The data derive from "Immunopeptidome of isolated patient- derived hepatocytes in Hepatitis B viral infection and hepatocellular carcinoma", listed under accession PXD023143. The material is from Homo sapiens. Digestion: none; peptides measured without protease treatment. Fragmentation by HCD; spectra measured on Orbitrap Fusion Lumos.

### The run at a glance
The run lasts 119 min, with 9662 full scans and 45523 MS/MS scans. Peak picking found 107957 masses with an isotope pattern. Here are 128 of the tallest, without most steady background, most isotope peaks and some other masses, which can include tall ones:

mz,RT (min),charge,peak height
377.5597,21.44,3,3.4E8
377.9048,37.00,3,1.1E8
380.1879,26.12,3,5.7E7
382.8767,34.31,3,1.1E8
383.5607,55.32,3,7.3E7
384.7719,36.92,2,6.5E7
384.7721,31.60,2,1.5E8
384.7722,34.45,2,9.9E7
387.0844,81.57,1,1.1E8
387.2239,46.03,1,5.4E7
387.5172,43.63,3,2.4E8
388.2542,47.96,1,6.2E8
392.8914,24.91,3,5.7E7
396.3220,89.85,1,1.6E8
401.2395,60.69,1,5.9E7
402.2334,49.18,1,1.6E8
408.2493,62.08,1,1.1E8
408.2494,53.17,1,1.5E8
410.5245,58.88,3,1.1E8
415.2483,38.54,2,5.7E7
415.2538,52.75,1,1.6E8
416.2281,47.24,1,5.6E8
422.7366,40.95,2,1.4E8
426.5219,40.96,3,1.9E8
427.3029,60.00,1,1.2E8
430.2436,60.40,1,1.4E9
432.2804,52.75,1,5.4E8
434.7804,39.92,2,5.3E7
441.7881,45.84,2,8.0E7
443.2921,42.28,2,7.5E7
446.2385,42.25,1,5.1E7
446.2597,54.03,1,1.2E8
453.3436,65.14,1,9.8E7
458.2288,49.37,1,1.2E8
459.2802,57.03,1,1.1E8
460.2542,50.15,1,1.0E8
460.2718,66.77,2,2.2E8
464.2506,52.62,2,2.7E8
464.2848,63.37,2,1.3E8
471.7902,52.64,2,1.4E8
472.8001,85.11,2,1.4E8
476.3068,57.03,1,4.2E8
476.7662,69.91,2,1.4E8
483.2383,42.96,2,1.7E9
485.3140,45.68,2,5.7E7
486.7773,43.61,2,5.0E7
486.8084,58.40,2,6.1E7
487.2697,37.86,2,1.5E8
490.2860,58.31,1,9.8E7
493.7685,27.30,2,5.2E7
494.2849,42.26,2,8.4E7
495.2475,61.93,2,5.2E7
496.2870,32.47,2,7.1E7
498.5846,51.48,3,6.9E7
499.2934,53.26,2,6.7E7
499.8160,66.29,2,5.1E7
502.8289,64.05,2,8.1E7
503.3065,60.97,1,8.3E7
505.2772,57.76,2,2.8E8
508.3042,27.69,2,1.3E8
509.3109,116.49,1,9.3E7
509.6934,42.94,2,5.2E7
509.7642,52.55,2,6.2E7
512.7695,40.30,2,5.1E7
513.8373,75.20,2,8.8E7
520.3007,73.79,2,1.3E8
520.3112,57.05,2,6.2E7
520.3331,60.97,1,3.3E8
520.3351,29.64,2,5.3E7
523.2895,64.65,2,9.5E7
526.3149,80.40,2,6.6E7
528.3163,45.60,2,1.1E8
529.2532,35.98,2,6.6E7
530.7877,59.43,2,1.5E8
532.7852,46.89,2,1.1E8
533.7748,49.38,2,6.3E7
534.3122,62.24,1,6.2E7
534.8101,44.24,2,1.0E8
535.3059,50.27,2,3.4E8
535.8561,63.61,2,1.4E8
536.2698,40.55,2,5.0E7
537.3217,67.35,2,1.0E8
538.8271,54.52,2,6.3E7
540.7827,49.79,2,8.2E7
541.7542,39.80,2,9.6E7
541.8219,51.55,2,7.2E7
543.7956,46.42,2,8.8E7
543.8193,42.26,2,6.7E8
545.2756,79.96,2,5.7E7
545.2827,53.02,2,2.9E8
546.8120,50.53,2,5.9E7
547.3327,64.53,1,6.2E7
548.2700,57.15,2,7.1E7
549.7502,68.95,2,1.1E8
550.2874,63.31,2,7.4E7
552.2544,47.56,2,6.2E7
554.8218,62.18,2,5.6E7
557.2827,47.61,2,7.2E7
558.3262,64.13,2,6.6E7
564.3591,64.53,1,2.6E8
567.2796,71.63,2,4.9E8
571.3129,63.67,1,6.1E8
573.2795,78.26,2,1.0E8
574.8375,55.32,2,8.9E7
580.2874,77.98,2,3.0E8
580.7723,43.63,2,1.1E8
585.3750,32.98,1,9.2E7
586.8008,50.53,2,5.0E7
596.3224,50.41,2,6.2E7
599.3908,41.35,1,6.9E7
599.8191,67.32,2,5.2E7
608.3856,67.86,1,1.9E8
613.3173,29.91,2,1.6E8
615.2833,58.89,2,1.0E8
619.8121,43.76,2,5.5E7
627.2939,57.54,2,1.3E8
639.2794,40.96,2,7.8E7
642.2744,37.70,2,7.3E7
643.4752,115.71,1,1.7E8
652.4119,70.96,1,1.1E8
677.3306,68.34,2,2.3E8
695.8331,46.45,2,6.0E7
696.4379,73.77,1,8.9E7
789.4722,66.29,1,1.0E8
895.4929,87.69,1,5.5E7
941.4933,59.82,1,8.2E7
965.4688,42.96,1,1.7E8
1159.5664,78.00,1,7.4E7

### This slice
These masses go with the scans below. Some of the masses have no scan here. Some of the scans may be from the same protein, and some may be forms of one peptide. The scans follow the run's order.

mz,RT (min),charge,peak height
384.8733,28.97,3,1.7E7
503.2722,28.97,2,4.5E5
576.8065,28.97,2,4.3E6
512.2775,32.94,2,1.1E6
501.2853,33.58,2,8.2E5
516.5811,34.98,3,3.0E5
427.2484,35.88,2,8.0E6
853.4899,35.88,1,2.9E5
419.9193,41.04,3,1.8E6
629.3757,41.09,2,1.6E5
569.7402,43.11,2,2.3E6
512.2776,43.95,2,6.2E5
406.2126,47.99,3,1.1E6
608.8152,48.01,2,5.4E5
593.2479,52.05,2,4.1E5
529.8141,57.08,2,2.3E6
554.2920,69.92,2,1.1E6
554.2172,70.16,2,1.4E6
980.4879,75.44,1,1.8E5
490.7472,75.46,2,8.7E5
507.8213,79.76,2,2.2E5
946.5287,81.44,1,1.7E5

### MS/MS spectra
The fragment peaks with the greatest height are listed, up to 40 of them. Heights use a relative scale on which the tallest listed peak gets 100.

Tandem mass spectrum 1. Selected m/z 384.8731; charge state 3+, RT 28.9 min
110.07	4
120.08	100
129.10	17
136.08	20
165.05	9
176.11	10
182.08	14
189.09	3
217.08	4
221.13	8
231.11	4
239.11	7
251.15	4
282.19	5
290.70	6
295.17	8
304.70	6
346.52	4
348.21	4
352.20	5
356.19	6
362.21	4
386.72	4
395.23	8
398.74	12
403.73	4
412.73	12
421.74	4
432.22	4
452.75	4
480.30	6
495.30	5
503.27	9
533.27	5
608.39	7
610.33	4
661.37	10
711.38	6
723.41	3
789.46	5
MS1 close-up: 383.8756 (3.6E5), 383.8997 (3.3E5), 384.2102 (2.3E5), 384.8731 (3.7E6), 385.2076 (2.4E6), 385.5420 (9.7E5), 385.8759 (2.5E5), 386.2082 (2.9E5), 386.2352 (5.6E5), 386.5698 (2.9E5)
Call: FTDKKTHLY (confident)
From: Calnexin (CANX, P27824)
Interpreted peaks: imm. H = 110.07, imm. F = 120.08, imm. Y = 136.08, y1 = 182.08, int TD-CO = 189.09, int TD = 217.08, a2 = 221.13, b2-H2O = 231.11, int TH = 239.11, int HL = 251.15, y2 = 295.17, int THL = 352.20, y6-NH3++ = 386.72, y6++ = 395.23, y3 = 432.22, y7++ = 452.75, int KTHL = 480.30, int KKTH = 495.30, y8++ = 503.27, y4 = 533.27, y5 = 661.37, y6 = 789.46

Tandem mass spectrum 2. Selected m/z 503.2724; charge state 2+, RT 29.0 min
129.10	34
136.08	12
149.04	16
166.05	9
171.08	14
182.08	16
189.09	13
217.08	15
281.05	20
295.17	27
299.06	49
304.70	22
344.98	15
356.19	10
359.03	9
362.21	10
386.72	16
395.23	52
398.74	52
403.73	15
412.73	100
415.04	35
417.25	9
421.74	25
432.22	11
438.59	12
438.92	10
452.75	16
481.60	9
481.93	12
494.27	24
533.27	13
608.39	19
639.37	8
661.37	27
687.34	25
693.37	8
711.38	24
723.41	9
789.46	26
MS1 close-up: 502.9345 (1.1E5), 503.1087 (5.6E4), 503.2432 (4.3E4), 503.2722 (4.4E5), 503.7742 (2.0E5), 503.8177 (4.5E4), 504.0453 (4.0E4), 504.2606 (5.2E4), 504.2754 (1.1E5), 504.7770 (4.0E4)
Compared with scan 1, this peptide measures about 147.07 Da lighter. Recurring here: scan 1's y1, y2, y3, y4, y5, y6, y6++ and y7++.
Call: TDKKTHLY (confident)
From: Calnexin (CANX, P27824)
Interpreted peaks: imm. Y = 136.08, y1 = 182.08, a2 = 189.09, b2 = 217.08, y2 = 295.17, b6++ = 356.19, y6-NH3++ = 386.72, y6++ = 395.23, b7-H2O++ = 403.73, b7++ = 412.73, y3 = 432.22, y7++ = 452.75, p-H2O++ = 494.27, y4 = 533.27, y5 = 661.37, b6-H2O = 693.37, b6 = 711.38, y6 = 789.46

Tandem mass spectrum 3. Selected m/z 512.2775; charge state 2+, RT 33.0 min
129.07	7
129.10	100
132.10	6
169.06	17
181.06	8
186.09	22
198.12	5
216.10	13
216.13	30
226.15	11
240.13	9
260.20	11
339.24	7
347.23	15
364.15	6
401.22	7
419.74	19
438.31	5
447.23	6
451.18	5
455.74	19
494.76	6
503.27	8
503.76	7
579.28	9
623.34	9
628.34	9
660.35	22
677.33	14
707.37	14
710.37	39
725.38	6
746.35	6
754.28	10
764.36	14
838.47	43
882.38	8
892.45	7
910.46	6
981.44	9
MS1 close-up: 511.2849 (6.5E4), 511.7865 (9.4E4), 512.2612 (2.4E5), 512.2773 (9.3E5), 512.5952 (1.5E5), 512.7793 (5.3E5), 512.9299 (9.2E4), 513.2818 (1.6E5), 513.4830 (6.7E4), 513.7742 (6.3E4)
Call: GQKSFESKI (confident)
From: Vitamin D 25-hydroxylase (CYP2R1, Q6VVX0)
Interpreted peaks: y1 = 132.10, b2-NH3 = 169.06, b2 = 186.09, int KS-H2O = 198.12, int KS = 216.13, y2 = 260.20, y3 = 347.23, int SFE = 364.15, b4 = 401.22, y7++ = 419.74, int SFES = 451.18, p-H2O++ = 503.27, p-NH3++ = 503.76, y5 = 623.34, b6 = 677.33, y6 = 710.37, b7-H2O = 746.35, b7 = 764.36, y7 = 838.47, b8 = 892.45

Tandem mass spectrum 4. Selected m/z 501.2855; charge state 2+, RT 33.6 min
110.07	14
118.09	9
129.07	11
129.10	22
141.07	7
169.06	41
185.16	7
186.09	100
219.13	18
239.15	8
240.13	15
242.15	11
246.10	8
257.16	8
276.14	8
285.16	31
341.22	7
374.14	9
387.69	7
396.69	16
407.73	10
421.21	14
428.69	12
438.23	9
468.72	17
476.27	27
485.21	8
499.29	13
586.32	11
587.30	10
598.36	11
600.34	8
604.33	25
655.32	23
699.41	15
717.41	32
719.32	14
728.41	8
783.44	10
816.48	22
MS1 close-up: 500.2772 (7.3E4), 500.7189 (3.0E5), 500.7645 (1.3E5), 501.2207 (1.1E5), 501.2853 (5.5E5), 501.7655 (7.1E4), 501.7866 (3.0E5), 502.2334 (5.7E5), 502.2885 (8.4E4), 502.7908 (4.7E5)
Call: GQVIQKETV (confident)
From: PAN2-PAN3 deadenylation complex subunit PAN3 (PAN3, Q58A45)
Interpreted peaks: y1 = 118.09, b2-NH3 = 169.06, b2 = 186.09, y2 = 219.13, int IQ = 242.15, a3 = 257.16, b3 = 285.16, int QVI = 341.22, y4 = 476.27, int IQKE = 499.29, y5-H2O = 586.32, y5-NH3 = 587.30, y5 = 604.33, y6-H2O = 699.41, y6 = 717.41, b7 = 783.44, y7 = 816.48

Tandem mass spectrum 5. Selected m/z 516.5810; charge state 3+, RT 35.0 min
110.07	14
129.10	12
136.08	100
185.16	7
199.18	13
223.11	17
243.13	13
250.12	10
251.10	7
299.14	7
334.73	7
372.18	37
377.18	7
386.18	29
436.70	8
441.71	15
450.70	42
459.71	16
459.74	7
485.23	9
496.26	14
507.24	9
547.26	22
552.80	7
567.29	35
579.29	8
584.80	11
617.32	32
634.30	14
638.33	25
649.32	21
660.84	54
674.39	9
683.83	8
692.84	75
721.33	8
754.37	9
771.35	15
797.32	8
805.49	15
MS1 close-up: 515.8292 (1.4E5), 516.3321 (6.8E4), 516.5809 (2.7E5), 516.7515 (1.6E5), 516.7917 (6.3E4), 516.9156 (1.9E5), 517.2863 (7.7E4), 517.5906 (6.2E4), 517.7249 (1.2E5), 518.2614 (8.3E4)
Call: YSEM(ox)RNLATQRY (confident)
From: WASH complex subunit 4 (WASHC4, Q2M389)
Interpreted peaks: imm. Y = 136.08, a2 = 223.11, b2 = 251.10, y9-CH4SO++ = 552.80, y4 = 567.29, y9++ = 584.80, y10-CH4SO++ = 617.32, y5 = 638.33, y10++ = 649.32, y11-CH4SO++ = 660.84, b11++ = 683.83, y11++ = 692.84, b6 = 797.32

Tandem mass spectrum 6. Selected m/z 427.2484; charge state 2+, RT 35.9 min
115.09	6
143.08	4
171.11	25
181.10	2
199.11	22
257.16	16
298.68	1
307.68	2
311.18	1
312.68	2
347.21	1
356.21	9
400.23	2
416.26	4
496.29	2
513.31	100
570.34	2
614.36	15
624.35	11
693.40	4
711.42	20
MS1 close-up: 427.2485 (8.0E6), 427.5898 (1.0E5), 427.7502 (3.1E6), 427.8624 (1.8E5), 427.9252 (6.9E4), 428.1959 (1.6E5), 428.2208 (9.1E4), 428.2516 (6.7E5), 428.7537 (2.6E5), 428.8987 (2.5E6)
Call: AAPTPGRAL (confident)
From: SH3 and PX domain-containing protein 2B (SH3PXD2B, A1X283)
Interpreted peaks: a2 = 115.09, b2 = 143.08, int PT-CO = 171.11, int PT-H2O = 181.10, int PT = 199.11, y5++ = 257.16, y6-H2O++ = 298.68, y6++ = 307.68, int PGR = 311.18, y7-H2O++ = 347.21, y7++ = 356.21, y4 = 416.26, y5-NH3 = 496.29, y5 = 513.31, y6 = 614.36, y7-H2O = 693.40, y7 = 711.42

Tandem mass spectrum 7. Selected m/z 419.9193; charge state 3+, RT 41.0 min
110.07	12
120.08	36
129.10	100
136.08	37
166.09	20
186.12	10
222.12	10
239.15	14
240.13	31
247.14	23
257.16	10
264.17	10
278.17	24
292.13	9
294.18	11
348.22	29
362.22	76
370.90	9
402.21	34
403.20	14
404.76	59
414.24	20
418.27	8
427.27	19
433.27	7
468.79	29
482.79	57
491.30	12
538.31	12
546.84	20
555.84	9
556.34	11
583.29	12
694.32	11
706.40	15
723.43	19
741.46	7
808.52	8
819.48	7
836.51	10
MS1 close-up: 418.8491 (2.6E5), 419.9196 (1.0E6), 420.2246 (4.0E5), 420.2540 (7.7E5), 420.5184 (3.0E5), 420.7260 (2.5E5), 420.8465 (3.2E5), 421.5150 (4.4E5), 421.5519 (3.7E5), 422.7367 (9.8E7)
Call: RRLEPAIQKF (confident)
From: Syntaxin-17 (STX17, P56962)
Interpreted peaks: imm. F = 120.08, y1 = 166.09, b4++ = 278.17, y2 = 294.18, b6++ = 362.22, p-NH3+++ = 414.24, b8++ = 482.79, b4-NH3 = 538.31, b9++ = 546.84, b6-NH3 = 706.40, b6 = 723.43, a7 = 808.52, b7-NH3 = 819.48, b7 = 836.51

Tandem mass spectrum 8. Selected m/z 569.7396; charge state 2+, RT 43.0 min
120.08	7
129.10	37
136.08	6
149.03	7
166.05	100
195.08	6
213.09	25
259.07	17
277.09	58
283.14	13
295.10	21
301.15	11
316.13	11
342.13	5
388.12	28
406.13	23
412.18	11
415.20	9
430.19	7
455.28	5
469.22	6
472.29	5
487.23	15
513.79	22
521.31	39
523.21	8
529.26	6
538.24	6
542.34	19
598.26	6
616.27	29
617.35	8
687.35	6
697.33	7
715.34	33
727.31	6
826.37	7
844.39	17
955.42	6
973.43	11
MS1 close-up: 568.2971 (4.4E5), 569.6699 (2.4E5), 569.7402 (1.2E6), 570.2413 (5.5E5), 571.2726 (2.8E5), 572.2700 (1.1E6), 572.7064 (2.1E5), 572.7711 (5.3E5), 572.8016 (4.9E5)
Call: DGKWEVEEM(ox) (confident)
From: Calnexin (CANX, P27824)
Interpreted peaks: y1 = 166.05, y2-H2O = 277.09, b3-H2O = 283.14, y2 = 295.10, b3 = 301.15, int WE = 316.13, y3-H2O = 406.13, int WEV = 415.20, b4-H2O = 469.22, b4 = 487.23, y4 = 523.21, b5-H2O = 598.26, b5 = 616.27, a6 = 687.35, b6-H2O = 697.33, b6 = 715.34, b7-H2O = 826.37, b7 = 844.39, b8-H2O = 955.42, b8 = 973.43

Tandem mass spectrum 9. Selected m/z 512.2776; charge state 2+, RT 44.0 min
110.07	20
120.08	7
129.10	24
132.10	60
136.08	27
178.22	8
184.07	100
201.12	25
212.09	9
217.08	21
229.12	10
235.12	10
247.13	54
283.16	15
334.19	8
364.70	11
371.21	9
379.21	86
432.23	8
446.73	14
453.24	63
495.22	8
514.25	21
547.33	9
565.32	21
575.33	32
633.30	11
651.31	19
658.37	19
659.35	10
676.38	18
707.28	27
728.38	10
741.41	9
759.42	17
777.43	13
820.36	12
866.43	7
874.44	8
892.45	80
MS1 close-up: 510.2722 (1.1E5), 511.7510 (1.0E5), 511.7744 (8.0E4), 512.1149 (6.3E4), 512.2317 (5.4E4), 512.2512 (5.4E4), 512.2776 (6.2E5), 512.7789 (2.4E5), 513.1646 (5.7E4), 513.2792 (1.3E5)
Call: LQHPVTTDI (confident)
From: Bifunctional UDP-N-acetylglucosamine 2-epimerase/N-acetylmannosamine kinase (GNE, Q9Y223)
Interpreted peaks: imm. H = 110.07, y1 = 132.10, int VT = 201.12, int TD = 217.08, y2-H2O = 229.12, int HP = 235.12, y2 = 247.13, int HPV = 334.19, b3 = 379.21, b8++ = 446.73, int PVTTD = 514.25, a5 = 547.33, b5 = 575.33, b6-H2O = 658.37, b6-NH3 = 659.35, b6 = 676.38, b7-H2O = 759.42, b7 = 777.43, b8-H2O = 874.44, b8 = 892.45

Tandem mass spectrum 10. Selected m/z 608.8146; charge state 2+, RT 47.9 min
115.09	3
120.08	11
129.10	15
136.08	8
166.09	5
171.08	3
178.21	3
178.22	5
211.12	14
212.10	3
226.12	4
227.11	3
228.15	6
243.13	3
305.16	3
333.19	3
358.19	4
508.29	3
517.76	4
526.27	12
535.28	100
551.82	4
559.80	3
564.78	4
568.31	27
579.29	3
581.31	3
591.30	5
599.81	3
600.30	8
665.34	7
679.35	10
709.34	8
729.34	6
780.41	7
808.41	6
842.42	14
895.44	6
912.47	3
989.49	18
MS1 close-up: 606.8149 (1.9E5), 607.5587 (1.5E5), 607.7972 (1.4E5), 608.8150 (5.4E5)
Call: ARFYGNVSRF (confident)
From: Histone-lysine N-methyltransferase EHMT1 (EHMT1, Q9H9B1)
Interpreted peaks: imm. F = 120.08, imm. Y = 136.08, y1 = 166.09, b2-NH3 = 211.12, b2 = 228.15, y2-NH3 = 305.16, b3-NH3 = 358.19, y4 = 508.29, b9-NH3++ = 517.76, b9++ = 526.27, y9-NH3++ = 564.78, p-H2O++ = 599.81, p-NH3++ = 600.30, y6 = 679.35, b6 = 709.34, a7 = 780.41, b7 = 808.41, y7 = 842.42, b8 = 895.44, y8 = 989.49

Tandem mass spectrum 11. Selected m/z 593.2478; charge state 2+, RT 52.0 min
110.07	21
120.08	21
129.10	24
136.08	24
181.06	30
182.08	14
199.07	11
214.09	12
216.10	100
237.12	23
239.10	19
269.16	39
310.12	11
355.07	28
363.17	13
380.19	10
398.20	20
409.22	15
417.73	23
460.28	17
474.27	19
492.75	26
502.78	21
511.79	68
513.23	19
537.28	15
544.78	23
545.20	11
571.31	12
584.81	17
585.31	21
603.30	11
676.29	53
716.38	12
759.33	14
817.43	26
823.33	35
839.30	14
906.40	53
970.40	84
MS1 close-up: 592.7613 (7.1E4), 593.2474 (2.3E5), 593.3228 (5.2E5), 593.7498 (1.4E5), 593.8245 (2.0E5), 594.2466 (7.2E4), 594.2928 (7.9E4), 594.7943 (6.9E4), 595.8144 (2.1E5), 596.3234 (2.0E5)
Call: SQFM(ox)YDEHI (confident)
From: WASH complex subunit 4 (WASHC4, Q2M389)
Interpreted peaks: imm. H = 110.07, imm. F = 120.08, imm. Y = 136.08, b2-NH3 = 199.07, b2 = 216.10, y2 = 269.16, b3 = 363.17, y3-H2O = 380.19, y3 = 398.20, y4 = 513.23, int YDEH = 545.20, y5 = 676.29, y6-CH4SO = 759.33, y6 = 823.33, y7-CH4SO = 906.40, y7 = 970.40

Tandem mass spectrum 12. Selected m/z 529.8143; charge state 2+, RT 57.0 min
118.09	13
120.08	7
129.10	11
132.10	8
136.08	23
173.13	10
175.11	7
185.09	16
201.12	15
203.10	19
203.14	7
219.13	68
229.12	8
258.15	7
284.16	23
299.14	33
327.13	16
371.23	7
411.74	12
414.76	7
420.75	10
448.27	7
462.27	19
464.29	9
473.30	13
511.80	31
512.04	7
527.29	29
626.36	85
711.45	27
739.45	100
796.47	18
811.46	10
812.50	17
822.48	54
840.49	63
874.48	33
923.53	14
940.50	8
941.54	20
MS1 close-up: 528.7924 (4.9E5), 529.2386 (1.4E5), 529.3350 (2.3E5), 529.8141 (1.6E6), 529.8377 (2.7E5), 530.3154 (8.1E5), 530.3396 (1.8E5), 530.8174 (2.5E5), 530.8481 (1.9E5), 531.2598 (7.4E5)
Call: RQIEVLTTV (confident)
From: Protein ITPRID2 (ITPRID2, P28290)
Interpreted peaks: y1 = 118.09, int TT-CO = 175.11, int TT-H2O = 185.09, y2-H2O = 201.12, int TT = 203.10, y2 = 219.13, int EV = 229.12, b7-H2O++ = 411.74, b7++ = 420.75, b8-H2O++ = 462.27, b4 = 527.29, b5 = 626.36, a6 = 711.45, b6 = 739.45, a7 = 812.50, b7-H2O = 822.48, b7 = 840.49, b8-H2O = 923.53, b8 = 941.54

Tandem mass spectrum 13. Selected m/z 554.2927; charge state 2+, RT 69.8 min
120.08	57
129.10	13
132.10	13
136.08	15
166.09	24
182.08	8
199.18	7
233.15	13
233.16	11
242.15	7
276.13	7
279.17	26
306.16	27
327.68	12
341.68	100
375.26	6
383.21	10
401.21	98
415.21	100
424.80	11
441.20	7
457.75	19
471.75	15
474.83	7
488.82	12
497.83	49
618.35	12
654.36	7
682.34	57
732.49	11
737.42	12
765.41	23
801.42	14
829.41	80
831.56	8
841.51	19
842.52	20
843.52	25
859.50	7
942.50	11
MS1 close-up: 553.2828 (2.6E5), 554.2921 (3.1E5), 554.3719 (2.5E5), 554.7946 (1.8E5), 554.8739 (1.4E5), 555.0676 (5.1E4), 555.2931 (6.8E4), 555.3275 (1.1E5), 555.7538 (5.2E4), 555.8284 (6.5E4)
Call: M(ox)RHLGAFLF (confident)
From: Transcobalamin-2 (TCN2, P20062)
Interpreted peaks: imm. F = 120.08, y1 = 166.09, int LGA = 242.15, int GAF = 276.13, y2 = 279.17, b5++ = 306.16, b6++ = 341.68, b7++ = 415.21, b3 = 441.20, b8++ = 471.75, b6-CH4SO = 618.35, b6 = 682.34, b7-CH4SO = 765.41, a7 = 801.42, b7 = 829.41, b8 = 942.50

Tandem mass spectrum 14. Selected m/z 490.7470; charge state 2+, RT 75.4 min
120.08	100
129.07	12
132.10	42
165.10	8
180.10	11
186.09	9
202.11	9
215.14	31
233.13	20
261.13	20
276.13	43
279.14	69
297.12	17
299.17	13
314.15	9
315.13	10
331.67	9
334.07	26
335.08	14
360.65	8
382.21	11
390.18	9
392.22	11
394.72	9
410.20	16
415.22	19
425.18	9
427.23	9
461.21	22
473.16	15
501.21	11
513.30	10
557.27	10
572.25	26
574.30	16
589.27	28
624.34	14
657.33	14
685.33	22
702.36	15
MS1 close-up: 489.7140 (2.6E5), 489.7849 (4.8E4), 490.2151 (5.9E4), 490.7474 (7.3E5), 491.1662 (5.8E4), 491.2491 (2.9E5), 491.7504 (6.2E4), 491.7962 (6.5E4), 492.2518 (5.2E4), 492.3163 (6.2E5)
Call: GAFQNALM(ox)I (confident)
From: Transcobalamin-2 (TCN2, P20062)
Interpreted peaks: imm. F = 120.08, b2 = 129.07, y1 = 132.10, int NA = 186.09, y2-CH4SO = 215.14, y2-H2O = 261.13, b3 = 276.13, y2 = 279.14, int NAL = 299.17, int QNA = 314.15, int FQN = 390.18, y3 = 392.22, int QNAL = 427.23, int AFQN = 461.21, b5-NH3 = 501.21, y5-CH4SO = 513.30, b6-NH3 = 572.25, b6 = 589.27, b7-NH3 = 685.33, b7 = 702.36

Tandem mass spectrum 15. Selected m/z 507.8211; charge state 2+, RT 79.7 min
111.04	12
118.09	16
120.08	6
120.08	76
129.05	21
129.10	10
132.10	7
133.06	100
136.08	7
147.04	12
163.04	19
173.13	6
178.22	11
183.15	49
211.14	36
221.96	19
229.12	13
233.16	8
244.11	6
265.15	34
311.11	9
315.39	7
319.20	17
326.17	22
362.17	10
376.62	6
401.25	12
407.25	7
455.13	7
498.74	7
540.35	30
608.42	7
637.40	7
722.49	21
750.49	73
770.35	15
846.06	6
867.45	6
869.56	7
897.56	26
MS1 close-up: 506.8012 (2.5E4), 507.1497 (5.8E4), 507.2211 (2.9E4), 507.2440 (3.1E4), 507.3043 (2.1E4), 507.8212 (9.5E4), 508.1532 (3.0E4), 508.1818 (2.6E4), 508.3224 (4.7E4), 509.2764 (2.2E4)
Call: KVAQLPLFV (confident)
From: Neuronal pentraxin-2 (NPTX2, P47972)
Interpreted peaks: y1 = 118.09, imm. F = 120.08, b2-NH3 = 211.14, y2 = 265.15, b6++ = 319.20, b5 = 540.35, b6 = 637.40, a7 = 722.49, b7 = 750.49, a8 = 869.56, b8 = 897.56

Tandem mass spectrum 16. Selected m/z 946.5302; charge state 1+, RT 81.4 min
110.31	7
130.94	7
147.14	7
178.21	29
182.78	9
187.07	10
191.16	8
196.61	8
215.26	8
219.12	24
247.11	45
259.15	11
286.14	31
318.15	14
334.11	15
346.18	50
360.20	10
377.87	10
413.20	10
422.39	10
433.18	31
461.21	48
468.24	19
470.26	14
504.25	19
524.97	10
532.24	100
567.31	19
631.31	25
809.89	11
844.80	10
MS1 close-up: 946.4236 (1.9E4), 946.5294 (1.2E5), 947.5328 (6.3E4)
Call: M(ox)VVDAVLAI (fairly confident)
From: T-complex protein 1 subunit alpha (TCP1, P17987)
Interpreted peaks: int DA = 187.07, a2 = 219.12, b2 = 247.11, int VDA = 286.14, b3 = 346.18, b4 = 461.21, b5-CH4SO = 468.24, a5 = 504.25, b5 = 532.24, b6-CH4SO = 567.31, b6 = 631.31

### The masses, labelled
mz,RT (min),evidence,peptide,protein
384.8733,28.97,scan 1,FTDKKTHLY,CANX
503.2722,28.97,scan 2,TDKKTHLY,CANX
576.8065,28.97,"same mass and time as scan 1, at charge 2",FTDKKTHLY,CANX
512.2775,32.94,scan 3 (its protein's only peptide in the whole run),GQKSFESKI,CYP2R1 (rests on one peptide)
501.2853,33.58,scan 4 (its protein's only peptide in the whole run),GQVIQKETV,PAN3 (rests on one peptide)
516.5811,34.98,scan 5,YSEM(ox)RNLATQRY,WASHC4
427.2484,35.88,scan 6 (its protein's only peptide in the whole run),AAPTPGRAL,SH3PXD2B (rests on one peptide)
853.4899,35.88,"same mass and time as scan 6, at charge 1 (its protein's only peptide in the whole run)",AAPTPGRAL,SH3PXD2B (rests on one peptide)
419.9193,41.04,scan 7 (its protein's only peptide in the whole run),RRLEPAIQKF,STX17 (rests on one peptide)
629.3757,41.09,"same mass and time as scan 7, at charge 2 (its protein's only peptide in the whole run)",RRLEPAIQKF,STX17 (rests on one peptide)
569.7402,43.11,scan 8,DGKWEVEEM(ox),CANX
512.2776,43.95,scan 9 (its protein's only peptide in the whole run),LQHPVTTDI,GNE (rests on one peptide)
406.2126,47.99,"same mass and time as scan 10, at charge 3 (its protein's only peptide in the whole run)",ARFYGNVSRF,EHMT1 (rests on one peptide)
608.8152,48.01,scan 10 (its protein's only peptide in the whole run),ARFYGNVSRF,EHMT1 (rests on one peptide)
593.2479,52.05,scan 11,SQFM(ox)YDEHI,WASHC4
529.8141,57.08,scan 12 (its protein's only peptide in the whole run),RQIEVLTTV,ITPRID2 (rests on one peptide)
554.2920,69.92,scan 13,M(ox)RHLGAFLF,TCN2
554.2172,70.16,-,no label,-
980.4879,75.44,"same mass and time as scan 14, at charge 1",GAFQNALM(ox)I,TCN2
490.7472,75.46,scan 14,GAFQNALM(ox)I,TCN2
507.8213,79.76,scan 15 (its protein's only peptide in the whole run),KVAQLPLFV,NPTX2 (rests on one peptide)
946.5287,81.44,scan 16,M(ox)VVDAVLAI,TCP1

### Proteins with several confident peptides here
- Scans 1, 2 and 8: 3 peptides of Calnexin (CANX, P27824). These scans cover residues 101-109 and 230-238 of its 592 residues.
- Scans 5 and 11: 2 peptides of WASH complex subunit 4 (WASHC4, Q2M389). These scans cover residues 751-762 and 854-862 of its 1173 residues.
- Scans 13 and 14: 2 peptides of Transcobalamin-2 (TCN2, P20062). These scans cover residues 1-9 and 281-289 of its 427 residues.